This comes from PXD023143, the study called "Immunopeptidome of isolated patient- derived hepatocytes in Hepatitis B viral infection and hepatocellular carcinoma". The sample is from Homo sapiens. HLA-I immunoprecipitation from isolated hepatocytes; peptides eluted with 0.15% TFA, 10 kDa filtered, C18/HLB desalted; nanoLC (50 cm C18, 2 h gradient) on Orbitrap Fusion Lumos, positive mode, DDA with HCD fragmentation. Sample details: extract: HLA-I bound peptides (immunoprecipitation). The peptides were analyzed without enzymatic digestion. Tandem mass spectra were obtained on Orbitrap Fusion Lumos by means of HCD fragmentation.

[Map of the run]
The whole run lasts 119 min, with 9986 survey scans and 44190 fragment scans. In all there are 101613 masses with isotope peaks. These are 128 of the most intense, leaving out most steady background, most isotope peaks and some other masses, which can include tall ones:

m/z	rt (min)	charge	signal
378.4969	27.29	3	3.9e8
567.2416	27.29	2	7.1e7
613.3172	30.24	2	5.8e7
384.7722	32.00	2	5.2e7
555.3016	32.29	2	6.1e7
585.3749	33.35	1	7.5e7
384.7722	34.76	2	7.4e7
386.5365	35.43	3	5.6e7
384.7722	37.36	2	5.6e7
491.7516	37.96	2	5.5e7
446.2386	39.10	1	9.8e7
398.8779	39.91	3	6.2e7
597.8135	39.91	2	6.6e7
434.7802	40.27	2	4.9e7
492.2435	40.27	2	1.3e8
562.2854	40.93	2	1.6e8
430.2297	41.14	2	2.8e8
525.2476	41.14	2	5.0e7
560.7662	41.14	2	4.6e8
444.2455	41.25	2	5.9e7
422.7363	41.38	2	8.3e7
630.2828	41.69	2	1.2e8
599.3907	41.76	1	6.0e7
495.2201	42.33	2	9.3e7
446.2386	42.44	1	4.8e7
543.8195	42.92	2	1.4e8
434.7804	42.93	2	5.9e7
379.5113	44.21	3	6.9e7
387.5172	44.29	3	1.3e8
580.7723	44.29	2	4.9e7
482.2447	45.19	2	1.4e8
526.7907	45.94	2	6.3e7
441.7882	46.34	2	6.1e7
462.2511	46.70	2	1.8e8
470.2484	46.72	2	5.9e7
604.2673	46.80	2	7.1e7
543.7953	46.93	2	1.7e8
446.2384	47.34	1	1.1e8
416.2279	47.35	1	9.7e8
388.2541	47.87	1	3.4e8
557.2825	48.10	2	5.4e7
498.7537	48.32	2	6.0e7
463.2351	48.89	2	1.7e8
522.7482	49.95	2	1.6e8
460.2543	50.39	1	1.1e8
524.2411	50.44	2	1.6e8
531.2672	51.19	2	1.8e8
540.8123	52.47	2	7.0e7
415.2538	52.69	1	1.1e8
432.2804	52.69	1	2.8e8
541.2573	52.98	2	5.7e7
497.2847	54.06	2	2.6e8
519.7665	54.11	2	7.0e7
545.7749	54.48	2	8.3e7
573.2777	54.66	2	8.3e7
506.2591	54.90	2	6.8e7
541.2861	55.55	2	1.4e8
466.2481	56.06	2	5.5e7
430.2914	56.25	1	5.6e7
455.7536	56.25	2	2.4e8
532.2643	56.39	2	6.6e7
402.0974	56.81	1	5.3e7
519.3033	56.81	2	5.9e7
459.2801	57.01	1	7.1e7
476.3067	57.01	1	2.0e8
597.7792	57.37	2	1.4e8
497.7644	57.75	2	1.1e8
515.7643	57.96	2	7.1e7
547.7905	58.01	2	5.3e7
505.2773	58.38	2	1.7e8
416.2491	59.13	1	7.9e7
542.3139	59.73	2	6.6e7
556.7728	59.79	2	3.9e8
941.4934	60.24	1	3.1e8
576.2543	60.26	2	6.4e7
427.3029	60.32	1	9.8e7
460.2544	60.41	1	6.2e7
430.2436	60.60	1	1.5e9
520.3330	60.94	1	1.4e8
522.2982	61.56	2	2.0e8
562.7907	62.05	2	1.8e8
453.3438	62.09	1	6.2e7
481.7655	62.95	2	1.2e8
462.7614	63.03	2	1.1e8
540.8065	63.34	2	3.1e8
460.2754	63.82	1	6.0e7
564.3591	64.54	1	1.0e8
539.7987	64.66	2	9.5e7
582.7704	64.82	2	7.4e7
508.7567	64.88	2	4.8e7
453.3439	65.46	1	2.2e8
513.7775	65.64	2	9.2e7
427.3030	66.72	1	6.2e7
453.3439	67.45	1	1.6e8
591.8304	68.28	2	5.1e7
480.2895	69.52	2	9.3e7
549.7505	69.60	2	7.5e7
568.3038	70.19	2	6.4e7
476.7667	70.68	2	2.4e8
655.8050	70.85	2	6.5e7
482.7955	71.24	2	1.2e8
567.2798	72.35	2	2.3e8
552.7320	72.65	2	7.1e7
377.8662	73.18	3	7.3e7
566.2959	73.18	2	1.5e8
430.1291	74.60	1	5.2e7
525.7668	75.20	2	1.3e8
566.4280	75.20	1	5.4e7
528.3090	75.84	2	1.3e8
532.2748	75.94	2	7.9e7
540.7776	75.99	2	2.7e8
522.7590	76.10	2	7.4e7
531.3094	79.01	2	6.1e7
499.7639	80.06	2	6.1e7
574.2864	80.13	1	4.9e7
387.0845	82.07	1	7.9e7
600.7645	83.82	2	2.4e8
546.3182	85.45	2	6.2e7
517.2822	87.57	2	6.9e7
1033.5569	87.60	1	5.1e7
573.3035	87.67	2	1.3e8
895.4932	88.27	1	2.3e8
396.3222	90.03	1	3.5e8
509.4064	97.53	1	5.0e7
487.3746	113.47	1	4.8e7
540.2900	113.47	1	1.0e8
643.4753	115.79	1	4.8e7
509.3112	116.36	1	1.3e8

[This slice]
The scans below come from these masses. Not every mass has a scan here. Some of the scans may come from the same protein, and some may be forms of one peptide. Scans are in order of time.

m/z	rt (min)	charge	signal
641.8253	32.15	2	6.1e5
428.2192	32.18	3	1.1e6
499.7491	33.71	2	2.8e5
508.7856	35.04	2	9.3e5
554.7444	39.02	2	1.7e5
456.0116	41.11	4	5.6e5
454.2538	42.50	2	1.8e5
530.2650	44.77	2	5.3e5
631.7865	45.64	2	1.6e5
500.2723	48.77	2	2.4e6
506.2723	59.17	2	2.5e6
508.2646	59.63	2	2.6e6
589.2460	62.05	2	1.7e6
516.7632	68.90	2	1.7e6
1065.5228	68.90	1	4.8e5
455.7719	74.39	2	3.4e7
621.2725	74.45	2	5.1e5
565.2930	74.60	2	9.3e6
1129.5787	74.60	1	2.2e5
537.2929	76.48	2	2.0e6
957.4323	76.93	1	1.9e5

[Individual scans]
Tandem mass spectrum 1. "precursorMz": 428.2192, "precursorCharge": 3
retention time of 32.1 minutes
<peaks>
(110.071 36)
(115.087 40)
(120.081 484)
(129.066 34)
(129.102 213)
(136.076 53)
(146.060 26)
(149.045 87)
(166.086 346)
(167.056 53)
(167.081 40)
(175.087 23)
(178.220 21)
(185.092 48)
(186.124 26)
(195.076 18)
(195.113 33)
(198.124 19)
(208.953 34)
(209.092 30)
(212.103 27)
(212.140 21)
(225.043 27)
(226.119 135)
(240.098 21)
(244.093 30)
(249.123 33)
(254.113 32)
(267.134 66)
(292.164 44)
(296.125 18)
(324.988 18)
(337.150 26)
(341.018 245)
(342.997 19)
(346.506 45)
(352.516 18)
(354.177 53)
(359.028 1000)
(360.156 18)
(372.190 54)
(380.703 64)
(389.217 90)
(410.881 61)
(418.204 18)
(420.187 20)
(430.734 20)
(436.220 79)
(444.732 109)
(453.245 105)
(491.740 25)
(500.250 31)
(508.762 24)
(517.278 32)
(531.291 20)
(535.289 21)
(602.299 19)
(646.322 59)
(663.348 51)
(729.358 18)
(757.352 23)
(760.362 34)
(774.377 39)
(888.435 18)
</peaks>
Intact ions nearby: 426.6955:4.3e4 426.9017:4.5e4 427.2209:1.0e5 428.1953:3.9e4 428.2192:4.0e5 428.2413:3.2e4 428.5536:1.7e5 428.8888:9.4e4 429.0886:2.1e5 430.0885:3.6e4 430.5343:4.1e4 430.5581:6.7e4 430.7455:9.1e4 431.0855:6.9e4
Assignment: KYKDQPQQTF
Confidence in the match: 99%
Assigned peaks:
y1	166.09
y2	267.13
b2	292.16
b4	535.29
b5	663.35
b6++	380.70
b7++	444.73
b8++	508.76
y2-H2O	249.12
y5-H2O	602.30
b4-H2O	517.28
b5-NH3	646.32
b6-NH3++	372.19
b7-NH3++	436.22
b8-NH3++	500.25
int QPQ	354.18
imm. F	120.08
imm. Y	136.08

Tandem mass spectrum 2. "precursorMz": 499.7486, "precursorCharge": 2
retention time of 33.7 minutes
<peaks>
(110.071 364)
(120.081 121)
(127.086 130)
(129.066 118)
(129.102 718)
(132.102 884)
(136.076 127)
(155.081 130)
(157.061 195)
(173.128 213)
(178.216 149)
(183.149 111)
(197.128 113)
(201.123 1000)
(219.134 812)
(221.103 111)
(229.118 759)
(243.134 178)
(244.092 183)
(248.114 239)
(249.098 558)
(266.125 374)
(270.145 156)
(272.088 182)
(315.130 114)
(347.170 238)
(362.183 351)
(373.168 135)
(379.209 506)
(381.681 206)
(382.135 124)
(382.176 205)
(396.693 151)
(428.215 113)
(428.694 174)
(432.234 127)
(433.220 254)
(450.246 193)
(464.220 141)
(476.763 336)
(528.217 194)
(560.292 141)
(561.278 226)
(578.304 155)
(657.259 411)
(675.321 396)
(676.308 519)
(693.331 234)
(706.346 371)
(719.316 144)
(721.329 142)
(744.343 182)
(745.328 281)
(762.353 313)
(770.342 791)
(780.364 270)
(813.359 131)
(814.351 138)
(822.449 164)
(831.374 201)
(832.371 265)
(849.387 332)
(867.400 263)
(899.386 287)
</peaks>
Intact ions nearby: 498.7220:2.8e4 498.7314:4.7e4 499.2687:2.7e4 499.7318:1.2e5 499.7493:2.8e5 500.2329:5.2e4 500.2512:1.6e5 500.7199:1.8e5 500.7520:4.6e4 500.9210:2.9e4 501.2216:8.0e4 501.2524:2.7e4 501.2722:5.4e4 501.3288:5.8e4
Assignment: QHIAQDSSL
Confidence in the match: 99%
Assigned peaks:
y1	132.10
y2	219.13
b2	266.13
b3	379.21
b4	450.25
b5	578.30
b6	693.33
b6++	347.17
b7	780.36
b8	867.40
y2-H2O	201.12
b2-H2O	248.11
b2-NH3	249.10
b3-NH3	362.18
b4-H2O	432.23
b4-NH3	433.22
b5-H2O	560.29
b5-NH3	561.28
b6-H2O	675.32
b6-NH3	676.31
b7-H2O	762.35
b7-H2O++	381.68
b7-NH3++	382.18
b8-H2O	849.39
int QD	244.09
int AQD	315.13
int IAQD	428.22
imm. H	110.07

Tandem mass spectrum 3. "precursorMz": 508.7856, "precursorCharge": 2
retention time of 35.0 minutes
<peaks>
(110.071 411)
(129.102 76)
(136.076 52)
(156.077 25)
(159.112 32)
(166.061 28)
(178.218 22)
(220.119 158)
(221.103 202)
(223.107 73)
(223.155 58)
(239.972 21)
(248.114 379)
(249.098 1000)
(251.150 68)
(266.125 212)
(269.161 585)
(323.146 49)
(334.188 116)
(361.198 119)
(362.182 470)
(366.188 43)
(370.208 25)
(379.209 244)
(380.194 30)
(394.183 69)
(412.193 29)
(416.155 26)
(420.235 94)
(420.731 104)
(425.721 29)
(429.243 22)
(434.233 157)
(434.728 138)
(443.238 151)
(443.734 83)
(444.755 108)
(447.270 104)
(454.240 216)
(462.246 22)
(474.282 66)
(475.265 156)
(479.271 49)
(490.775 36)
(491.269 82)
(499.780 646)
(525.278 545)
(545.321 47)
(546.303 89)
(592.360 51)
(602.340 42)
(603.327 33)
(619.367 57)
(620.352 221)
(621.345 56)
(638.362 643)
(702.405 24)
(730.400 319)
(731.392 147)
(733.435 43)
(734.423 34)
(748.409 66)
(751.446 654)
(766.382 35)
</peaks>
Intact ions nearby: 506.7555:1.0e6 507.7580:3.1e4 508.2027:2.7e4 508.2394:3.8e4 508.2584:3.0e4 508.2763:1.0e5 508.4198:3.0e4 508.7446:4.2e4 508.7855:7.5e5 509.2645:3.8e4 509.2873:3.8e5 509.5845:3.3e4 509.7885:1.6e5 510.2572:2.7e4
Assignment: QHIIAGQHI
Confidence in the match: 99%
Assigned peaks:
y2	269.16
y4	454.24
y5	525.28
y6	638.36
y7	751.45
y8++	444.76
b2	266.13
b3	379.21
b6	620.35
b7	748.41
b8++	443.24
y2-H2O	251.15
y3-NH3	380.19
y7-NH3	734.42
b2-H2O	248.11
b2-NH3	249.10
b3-H2O	361.20
b3-NH3	362.18
b4-H2O	474.28
b4-NH3	475.27
b5-H2O	545.32
b5-NH3	546.30
b6-H2O	602.34
b6-NH3	603.33
b7-H2O	730.40
b8-H2O++	434.23
b8-NH3++	434.73
a6	592.36
p-H2O++	499.78
int GQH	323.15
int IAGQ	370.21
int AGQH	394.18
imm. H	110.07

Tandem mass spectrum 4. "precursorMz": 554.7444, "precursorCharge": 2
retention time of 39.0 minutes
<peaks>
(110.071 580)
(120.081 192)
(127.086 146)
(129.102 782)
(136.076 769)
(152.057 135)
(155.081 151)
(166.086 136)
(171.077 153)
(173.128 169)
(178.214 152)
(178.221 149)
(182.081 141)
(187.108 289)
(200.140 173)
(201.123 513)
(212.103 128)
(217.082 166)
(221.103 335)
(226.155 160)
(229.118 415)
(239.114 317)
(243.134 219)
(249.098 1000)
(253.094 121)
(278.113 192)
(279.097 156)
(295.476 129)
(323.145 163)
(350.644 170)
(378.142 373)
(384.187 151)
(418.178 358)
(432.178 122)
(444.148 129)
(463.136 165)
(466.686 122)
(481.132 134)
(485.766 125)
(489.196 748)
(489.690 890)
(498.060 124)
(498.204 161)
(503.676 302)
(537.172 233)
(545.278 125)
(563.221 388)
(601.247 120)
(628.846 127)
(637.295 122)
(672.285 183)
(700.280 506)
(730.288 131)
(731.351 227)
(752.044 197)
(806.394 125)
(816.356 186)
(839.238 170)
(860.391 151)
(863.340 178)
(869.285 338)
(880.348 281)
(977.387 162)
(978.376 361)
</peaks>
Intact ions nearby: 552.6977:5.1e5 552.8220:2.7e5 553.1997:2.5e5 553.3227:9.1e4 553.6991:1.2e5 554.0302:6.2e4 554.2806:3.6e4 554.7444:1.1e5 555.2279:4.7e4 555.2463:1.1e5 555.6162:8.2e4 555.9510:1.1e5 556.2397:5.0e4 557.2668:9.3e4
Assignment: (-17.03)-QHEGQHYNI
Confidence in the match: 99%
Assigned peaks:
y6	731.35
y7	860.39
b2	249.10
b3	378.14
b5	563.22
b6	700.28
b6++	350.64
b7	863.34
b7++	432.18
b8	977.39
b8++	489.20
y2-NH3	229.12
a2	221.10
a6	672.29
int GQH	323.15
imm. H	110.07
imm. Y	136.08

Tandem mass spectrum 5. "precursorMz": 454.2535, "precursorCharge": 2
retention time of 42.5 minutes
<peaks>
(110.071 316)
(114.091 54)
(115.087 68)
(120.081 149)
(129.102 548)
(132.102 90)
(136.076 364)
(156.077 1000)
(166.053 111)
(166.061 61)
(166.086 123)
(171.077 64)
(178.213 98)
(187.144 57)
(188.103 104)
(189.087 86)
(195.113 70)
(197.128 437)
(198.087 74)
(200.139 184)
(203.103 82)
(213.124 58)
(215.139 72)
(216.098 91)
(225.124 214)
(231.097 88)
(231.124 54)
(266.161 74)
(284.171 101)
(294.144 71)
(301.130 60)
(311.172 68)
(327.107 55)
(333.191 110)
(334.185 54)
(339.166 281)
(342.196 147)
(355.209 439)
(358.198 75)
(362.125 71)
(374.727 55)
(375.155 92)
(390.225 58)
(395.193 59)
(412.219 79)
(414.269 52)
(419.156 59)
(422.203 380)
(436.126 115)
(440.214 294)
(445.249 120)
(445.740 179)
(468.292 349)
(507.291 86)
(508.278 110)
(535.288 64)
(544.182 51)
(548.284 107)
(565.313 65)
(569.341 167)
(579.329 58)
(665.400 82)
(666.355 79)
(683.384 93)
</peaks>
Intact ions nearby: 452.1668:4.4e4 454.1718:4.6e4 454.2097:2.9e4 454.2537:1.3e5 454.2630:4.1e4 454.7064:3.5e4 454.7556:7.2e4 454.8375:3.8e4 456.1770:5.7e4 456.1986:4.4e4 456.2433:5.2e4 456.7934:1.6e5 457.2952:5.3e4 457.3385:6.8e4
Assignment: (-17.03)-QLNTIAKH
Confidence in the match: 99%
Assigned peaks:
y1	156.08
y2	284.17
y3	355.21
y4	468.29
y5	569.34
y6	683.38
y6++	342.20
b2	225.12
b3	339.17
b4	440.21
y2-H2O	266.16
y6-NH3	666.36
y6-H2O++	333.19
y7-NH3++	390.23
b4-H2O	422.20
b5-H2O	535.29
a2	197.13
a3	311.17
a4	412.22
p-H2O++	445.25
p-NH3++	445.74
int TI-CO	187.14
int NT-CO	188.10
int NT-H2O	198.09
int AK	200.14
int TI	215.14
int NT	216.10
int TIAK	414.27
imm. H	110.07

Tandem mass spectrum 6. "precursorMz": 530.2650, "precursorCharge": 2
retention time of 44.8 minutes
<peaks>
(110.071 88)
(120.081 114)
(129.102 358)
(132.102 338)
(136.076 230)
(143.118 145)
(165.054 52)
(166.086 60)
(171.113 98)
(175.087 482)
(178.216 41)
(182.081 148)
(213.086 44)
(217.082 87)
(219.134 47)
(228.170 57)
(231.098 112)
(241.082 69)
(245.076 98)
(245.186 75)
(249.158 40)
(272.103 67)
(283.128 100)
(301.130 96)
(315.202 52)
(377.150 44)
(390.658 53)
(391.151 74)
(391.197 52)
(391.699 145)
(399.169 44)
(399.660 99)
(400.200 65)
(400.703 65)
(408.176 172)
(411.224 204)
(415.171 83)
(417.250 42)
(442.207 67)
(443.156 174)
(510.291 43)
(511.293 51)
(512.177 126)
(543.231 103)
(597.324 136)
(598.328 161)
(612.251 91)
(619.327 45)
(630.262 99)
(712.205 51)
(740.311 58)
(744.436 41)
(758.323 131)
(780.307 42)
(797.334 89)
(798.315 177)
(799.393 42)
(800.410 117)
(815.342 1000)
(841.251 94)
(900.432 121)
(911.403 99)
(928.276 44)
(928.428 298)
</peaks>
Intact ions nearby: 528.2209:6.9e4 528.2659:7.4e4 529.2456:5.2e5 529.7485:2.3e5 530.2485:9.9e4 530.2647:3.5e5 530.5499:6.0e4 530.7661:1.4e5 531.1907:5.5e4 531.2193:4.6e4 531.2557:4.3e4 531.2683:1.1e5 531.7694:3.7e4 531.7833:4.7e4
Assignment: YHNQSQGLL
Confidence in the match: 99%
Assigned peaks:
y1	132.10
y2	245.19
b2	301.13
b3	415.17
b4	543.23
b5	630.26
b6	758.32
b7	815.34
b7++	408.18
b8	928.43
b5-H2O	612.25
b6-H2O	740.31
b7-H2O	797.33
b7-NH3	798.32
b7-H2O++	399.17
b7-NH3++	399.66
b8-NH3	911.40
a8	900.43
int GL-CO	143.12
int GL	171.11
imm. H	110.07
imm. Y	136.08

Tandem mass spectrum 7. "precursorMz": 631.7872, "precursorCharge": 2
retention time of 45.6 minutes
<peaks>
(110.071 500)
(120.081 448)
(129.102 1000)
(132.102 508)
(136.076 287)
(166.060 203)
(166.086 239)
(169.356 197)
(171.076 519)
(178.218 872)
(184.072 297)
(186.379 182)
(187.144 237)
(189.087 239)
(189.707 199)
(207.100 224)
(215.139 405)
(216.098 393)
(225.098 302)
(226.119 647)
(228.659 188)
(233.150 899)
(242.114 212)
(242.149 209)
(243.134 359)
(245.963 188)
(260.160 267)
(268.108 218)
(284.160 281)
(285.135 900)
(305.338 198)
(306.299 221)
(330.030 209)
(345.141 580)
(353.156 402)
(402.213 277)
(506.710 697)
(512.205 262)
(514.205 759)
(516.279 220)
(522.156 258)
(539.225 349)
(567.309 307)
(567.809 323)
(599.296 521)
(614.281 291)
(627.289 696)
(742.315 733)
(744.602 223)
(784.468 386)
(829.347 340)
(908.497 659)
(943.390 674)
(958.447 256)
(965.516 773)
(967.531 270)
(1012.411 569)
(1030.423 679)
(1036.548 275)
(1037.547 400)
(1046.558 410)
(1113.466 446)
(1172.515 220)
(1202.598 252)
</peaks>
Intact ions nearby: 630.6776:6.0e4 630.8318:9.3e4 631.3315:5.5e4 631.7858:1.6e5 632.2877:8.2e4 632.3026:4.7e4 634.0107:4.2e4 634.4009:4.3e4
Assignment: FHNDIDSNSTI
Confidence in the match: 99%
Assigned peaks:
y1	132.10
y2	233.15
b2	285.14
b4	514.21
b5	627.29
b6	742.32
b7	829.35
b8	943.39
b9	1030.42
y2-H2O	215.14
b9-H2O	1012.41
b9-H2O++	506.71
b10-H2O	1113.47
a5	599.30
imm. H	110.07
imm. F	120.08

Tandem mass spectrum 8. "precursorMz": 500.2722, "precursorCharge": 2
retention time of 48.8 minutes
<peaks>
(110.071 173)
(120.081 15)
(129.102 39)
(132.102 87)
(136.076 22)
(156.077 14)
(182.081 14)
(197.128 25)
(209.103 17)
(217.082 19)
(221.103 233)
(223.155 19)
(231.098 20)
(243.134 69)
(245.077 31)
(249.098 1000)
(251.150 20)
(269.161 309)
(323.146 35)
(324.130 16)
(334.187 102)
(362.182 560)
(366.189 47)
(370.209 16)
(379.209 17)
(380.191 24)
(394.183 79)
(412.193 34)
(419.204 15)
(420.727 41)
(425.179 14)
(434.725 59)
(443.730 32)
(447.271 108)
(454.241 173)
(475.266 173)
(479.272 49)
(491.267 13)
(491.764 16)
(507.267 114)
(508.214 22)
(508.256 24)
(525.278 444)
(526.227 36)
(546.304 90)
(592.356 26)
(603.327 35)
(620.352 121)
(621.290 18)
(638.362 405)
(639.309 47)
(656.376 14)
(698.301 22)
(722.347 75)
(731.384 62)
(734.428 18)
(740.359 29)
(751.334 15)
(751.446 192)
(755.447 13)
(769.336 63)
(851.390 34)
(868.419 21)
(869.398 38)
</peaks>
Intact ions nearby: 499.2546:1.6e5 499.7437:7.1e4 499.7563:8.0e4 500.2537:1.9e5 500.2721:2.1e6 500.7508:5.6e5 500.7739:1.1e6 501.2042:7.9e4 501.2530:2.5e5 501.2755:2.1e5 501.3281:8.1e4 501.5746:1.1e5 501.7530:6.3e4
Against scan 3, the neutral mass is about 17.03 Da lighter. Recurring here: that scan's y2, y4, y5, y6 and y7. Shifted by that mass, divided by the ion's charge: that scan's b2 to 249.10, b3 to 362.18, b6 to 603.33, b7 to 731.38, b8++ to 434.73.
Assignment: (-17.03)-QHIIAGQHI
Confidence in the match: 99%
Assigned peaks:
y1	132.10
y2	269.16
y4	454.24
y5	525.28
y6	638.36
y7	751.45
b2	249.10
b3	362.18
b4	475.27
b5	546.30
b6	603.33
b7	731.38
b8++	434.73
y2-H2O	251.15
y3-H2O	379.21
y3-NH3	380.19
y5-NH3	508.26
a2	221.10
a3	334.19
a4	447.27
p-H2O++	491.27
p-NH3++	491.76
int GQH	323.15
int IAGQ	370.21
int AGQH	394.18
imm. H	110.07

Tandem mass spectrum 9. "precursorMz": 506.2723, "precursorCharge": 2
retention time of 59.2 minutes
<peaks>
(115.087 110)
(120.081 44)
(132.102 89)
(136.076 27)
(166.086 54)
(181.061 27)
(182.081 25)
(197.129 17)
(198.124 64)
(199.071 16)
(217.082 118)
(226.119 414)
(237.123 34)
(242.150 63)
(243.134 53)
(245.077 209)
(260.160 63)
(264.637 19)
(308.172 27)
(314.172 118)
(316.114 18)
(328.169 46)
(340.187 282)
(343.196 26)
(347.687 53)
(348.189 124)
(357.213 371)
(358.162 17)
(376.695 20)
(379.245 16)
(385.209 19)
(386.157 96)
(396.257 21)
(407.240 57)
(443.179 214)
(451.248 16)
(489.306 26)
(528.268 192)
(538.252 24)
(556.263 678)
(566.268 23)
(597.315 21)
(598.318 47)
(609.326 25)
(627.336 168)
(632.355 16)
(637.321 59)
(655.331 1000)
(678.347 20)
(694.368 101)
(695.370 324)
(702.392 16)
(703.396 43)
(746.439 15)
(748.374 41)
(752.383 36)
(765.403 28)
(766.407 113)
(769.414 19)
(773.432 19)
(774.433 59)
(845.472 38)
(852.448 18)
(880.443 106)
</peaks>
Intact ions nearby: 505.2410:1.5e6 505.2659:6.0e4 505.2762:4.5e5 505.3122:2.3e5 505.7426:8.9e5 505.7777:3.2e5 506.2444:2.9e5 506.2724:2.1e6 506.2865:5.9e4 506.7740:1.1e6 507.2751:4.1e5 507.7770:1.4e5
Assignment: (-17.03)-QHHGLVPQI
Confidence in the match: 99%
Assigned peaks:
y1	132.10
y2	260.16
y3	357.21
b3	386.16
b4	443.18
b5	556.26
b6	655.33
b6++	328.17
b7	752.38
b7++	376.70
b8	880.44
y2-H2O	242.15
y2-NH3	243.13
y3-NH3	340.19
b5-H2O	538.25
b6-H2O	637.32
a3	358.16
a5	528.27
a6	627.34
a8	852.45
int VP	197.13
int PQ-CO	198.12
int PQ	226.12
int HGL	308.17
int HGLV	407.24
Apparently also in the isolation window: DEAPFRQF (2+), giving y1 166.09, b2 245.08, b3 316.11, y4 597.32, y5 694.37, y6 765.40

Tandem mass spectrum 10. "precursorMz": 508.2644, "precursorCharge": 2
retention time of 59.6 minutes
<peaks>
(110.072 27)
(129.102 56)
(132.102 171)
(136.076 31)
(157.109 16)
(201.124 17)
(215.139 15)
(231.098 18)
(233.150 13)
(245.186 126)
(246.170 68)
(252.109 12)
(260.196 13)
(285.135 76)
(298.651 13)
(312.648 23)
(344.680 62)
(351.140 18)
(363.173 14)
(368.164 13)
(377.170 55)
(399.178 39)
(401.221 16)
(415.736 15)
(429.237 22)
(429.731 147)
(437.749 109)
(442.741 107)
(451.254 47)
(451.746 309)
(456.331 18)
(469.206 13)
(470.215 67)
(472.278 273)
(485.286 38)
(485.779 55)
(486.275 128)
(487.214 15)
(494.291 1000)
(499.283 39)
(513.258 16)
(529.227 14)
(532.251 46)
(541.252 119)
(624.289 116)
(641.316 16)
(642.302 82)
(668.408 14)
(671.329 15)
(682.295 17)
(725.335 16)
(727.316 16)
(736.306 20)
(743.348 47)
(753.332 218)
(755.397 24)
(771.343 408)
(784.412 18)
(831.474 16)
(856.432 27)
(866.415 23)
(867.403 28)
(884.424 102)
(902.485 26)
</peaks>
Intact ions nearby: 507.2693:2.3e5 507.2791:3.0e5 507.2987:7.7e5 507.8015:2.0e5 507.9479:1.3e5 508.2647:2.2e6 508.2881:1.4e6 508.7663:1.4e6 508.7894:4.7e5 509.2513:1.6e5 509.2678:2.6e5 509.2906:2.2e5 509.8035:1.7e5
Assignment: FHNAATELL
Confidence in the match: 99%
Assigned peaks:
y1	132.10
y2	245.19
b2	285.14
b3	399.18
b4	470.22
b5	541.25
b6	642.30
b7	771.34
b8	884.42
b6-H2O	624.29
b6-H2O++	312.65
b7-H2O	753.33
b7-H2O++	377.17
b8-H2O	866.42
b8-NH3	867.40
a5	513.26
a7	743.35
a8	856.43
imm. H	110.07

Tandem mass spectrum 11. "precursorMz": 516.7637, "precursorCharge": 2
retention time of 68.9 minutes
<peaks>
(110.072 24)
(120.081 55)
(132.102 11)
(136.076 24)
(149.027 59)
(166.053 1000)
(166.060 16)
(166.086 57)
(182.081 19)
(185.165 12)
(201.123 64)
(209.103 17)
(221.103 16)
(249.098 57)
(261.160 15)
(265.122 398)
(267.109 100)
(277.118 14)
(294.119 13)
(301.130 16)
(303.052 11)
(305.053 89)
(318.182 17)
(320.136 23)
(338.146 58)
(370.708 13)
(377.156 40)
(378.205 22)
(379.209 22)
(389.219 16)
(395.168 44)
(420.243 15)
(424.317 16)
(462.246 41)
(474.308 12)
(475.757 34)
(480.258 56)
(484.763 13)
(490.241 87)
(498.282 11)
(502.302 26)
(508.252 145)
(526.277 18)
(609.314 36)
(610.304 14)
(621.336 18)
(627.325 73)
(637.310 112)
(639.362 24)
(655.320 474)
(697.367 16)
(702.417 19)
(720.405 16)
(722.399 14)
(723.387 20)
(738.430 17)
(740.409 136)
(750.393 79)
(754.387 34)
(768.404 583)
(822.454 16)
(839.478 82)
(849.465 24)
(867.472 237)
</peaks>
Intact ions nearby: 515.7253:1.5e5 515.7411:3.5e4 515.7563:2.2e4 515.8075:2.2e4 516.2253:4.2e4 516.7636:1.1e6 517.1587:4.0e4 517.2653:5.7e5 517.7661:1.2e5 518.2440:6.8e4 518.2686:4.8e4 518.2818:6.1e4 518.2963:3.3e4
Assignment: EHAGLFLVM(+15.99)
Confidence in the match: 99%
Assigned peaks:
y1	166.05
y2	265.12
y3	378.21
b2	267.11
b3	338.15
b4	395.17
b5	508.25
b6	655.32
b7	768.40
b8	867.47
y2-CH4SO	201.12
y7-CH4SO	702.42
b2-H2O	249.10
b3-H2O	320.14
b4-H2O	377.16
b5-H2O	490.24
b6-H2O	637.31
b7-H2O	750.39
b8-H2O	849.47
a5	480.26
a6	627.33
a7	740.41
a8	839.48
p-CH4SO++	484.76
int HA	209.10
int LF	261.16
int GLF	318.18
int HAGL	379.21
int AGLF	389.22
imm. H	110.07
imm. F	120.08

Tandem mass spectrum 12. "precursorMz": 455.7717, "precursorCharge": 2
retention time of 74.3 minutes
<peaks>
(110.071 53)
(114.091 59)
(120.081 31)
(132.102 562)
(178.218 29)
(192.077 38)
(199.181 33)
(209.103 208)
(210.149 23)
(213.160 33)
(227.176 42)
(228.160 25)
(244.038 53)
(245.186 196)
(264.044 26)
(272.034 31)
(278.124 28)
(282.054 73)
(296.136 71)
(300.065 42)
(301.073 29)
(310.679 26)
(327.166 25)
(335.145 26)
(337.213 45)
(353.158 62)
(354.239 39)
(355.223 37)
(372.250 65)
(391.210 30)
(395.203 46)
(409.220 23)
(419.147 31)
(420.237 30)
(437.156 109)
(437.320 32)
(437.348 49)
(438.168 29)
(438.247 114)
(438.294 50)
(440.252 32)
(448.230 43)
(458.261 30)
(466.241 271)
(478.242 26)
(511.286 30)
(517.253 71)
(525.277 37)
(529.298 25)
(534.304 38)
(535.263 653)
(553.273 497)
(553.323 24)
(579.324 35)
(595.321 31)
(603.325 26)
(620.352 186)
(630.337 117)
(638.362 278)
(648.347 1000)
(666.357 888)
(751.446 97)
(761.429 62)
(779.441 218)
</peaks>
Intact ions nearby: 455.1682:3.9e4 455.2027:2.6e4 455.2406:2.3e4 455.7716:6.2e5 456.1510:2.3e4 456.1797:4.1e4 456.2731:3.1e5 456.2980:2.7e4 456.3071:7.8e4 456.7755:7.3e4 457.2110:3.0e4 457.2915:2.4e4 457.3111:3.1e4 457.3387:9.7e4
Assignment: AHSGLSLII
Confidence in the match: 99%
Assigned peaks:
y1	132.10
y2	245.19
b2	209.10
b3	296.14
b4	353.16
b5	466.24
b6	553.27
b7	666.36
b8	779.44
y1-H2O	114.09
y2-H2O	227.18
b3-H2O	278.12
b4-H2O	335.15
b5-H2O	448.23
b6-H2O	535.26
b7-H2O	648.35
b8-H2O	761.43
a5	438.25
a6	525.28
a7	638.36
a8	751.45
int HSGL	395.20
imm. H	110.07

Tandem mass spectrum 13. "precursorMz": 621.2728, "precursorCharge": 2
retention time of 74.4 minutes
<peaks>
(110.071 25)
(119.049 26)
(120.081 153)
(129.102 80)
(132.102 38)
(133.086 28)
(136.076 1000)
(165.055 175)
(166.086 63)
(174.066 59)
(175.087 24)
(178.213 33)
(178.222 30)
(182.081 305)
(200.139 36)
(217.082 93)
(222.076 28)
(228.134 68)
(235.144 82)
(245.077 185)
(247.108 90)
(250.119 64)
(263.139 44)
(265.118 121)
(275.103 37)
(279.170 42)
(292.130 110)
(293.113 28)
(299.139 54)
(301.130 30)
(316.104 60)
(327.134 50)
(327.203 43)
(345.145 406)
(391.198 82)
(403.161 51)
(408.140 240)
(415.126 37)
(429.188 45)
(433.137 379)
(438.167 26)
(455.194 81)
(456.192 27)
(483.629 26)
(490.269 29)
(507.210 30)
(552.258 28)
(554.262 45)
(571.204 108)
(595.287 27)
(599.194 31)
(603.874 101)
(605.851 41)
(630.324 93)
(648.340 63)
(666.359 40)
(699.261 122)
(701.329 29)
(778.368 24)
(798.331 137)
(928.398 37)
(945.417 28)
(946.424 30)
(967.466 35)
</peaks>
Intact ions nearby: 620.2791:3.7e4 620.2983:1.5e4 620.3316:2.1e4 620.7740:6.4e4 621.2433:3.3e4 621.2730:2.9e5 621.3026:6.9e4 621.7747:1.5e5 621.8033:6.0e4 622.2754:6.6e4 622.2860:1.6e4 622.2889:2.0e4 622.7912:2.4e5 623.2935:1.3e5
Assignment: DEYYQVVYY
Confidence in the match: 99%
Assigned peaks:
y1	182.08
y2	345.15
b2	245.08
b3	408.14
b4	571.20
b5	699.26
b6	798.33
y2-H2O	327.13
a2	217.08
int QV-CO	200.14
int QV	228.13
int VY-CO	235.14
int VY	263.14
int EY-CO	265.12
int EY-H2O	275.10
int YQ	292.13
int EY	293.11
int QVV	327.20
int YQV	391.20
int YYQ	455.19
int YQVV	490.27
int YYQV	554.26
imm. Y	136.08

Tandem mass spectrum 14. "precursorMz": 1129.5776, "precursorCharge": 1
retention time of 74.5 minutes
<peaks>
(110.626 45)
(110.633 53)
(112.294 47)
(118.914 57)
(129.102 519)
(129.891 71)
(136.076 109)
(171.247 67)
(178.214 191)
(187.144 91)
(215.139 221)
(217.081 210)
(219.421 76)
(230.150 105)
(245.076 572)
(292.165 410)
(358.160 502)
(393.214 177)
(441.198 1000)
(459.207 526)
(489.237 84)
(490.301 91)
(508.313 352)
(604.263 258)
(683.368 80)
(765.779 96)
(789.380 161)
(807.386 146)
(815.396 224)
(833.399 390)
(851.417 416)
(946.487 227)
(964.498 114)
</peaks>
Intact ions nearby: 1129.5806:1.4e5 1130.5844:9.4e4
Assignment: DELTYKTLF
Confidence in the match: 99%
Assigned peaks:
y4	508.31
b2	245.08
b3	358.16
b4	459.21
b7	851.42
b8	964.50
y4-H2O	490.30
b4-H2O	441.20
b5-H2O	604.26
b7-H2O	833.40
b8-H2O	946.49
a2	217.08
int LT-CO	187.14
int LT	215.14
int KT	230.15
int YK	292.17
int TYK	393.21
imm. Y	136.08

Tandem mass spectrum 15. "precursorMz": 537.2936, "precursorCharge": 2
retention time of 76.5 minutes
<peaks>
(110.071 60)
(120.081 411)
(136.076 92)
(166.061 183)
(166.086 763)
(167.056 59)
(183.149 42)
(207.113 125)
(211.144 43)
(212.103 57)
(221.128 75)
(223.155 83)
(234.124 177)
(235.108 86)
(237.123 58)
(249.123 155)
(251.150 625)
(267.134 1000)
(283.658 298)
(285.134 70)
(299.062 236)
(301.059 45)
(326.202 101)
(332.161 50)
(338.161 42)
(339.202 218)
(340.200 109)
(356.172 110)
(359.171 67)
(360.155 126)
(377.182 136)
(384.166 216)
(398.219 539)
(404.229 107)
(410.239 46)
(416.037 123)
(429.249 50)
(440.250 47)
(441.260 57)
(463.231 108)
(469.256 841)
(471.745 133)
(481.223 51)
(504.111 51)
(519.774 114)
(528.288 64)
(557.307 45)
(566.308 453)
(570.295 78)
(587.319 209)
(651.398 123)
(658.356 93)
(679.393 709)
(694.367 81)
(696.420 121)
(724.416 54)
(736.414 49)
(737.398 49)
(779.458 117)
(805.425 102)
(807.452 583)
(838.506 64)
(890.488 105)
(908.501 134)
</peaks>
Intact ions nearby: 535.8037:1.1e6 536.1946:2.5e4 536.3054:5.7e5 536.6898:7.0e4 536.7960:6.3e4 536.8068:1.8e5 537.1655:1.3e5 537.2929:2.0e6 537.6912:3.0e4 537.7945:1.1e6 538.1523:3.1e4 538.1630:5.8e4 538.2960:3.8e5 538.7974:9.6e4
Assignment: IHFAPLQTF
Confidence in the match: 99%
Assigned peaks:
y1	166.09
y2	267.13
b2	251.15
b3	398.22
b4	469.26
b5	566.31
b5++	283.66
b6	679.39
b6++	340.20
b7	807.45
b7++	404.23
b8	908.50
y2-H2O	249.12
y3-H2O	377.18
y5-H2O	587.32
y6-H2O	658.36
y7-H2O	805.43
y8-H2O++	471.75
b8-H2O	890.49
a2	223.16
a4	441.26
a6	651.40
a7	779.46
p-H2O++	528.29
int PL-CO	183.15
int PL	211.14
int HF	285.13
int PLQ	339.20
int HFA	356.17
int APLQ	410.24
int FAPL	429.25
int PLQT	440.25
imm. H	110.07
imm. F	120.08

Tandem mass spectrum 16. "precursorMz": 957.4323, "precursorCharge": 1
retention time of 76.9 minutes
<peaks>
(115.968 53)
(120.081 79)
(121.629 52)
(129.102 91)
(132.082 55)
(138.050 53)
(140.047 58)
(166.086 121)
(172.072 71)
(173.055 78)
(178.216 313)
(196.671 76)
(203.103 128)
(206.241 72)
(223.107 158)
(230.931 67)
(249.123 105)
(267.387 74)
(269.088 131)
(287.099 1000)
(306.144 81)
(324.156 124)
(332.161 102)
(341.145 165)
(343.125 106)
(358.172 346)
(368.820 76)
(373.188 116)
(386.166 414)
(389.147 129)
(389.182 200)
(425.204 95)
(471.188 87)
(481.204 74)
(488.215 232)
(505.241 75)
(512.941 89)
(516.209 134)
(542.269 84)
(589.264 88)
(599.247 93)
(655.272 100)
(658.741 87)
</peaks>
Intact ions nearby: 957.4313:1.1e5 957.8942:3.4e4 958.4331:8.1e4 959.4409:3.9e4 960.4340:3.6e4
Assignment: DGNVFTTGF
Confidence in the match: 99%
Assigned peaks:
y1	166.09
y2	223.11
y3	324.16
y4	425.20
b2	173.06
b3	287.10
b4	386.17
y3-H2O	306.14
b5-NH3	516.21
a4	358.17
imm. F	120.08

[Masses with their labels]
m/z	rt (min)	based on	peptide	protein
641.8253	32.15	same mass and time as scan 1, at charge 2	KYKDQPQQTF	STAB1
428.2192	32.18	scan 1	KYKDQPQQTF	STAB1
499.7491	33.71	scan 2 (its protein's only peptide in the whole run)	QHIAQDSSL	SRCAP (rests on one peptide)
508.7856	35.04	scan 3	QHIIAGQHI	STAB1
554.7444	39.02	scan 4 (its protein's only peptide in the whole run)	(-17.03)-QHEGQHYNI	DAP3 (rests on one peptide)
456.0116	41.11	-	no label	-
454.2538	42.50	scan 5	(-17.03)-QLNTIAKH	ACADSB
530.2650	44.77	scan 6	YHNQSQGLL	EIF4G2
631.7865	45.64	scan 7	FHNDIDSNSTI	FUBP3
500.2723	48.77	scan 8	(-17.03)-QHIIAGQHI	STAB1
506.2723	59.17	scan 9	(-17.03)-QHHGLVPQI	STAB1
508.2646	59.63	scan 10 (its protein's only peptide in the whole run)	FHNAATELL	ZMIZ1 (rests on one peptide)
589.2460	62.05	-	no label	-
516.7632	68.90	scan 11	EHAGLFLVM(+15.99)	ACADSB
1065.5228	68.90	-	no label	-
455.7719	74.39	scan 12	AHSGLSLII	STAB1
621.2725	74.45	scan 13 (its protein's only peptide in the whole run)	DEYYQVVYY	C1orf54 (rests on one peptide)
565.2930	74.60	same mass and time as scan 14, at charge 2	DELTYKTLF	STAB1
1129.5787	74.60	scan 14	DELTYKTLF	STAB1
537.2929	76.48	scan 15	IHFAPLQTF	ACADSB
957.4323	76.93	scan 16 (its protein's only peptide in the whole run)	DGNVFTTGF	CORO1C (rests on one peptide)

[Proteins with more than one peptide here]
- Scans 1, 3, 8, 9, 12 and 14: 5 peptides of Stabilin-1 (STAB1, Q9NY15). These scans cover residues 423-431, 464-473, 1149-1157, 2361-2369 and 2409-2417 of its 2570 residues.
- Scans 5, 11 and 15: 3 peptides of Short/branched chain specific acyl-CoA dehydrogenase, mitochondrial (ACADSB, P45954). These scans cover residues 49-57, 212-220 and 420-427 of its 432 residues.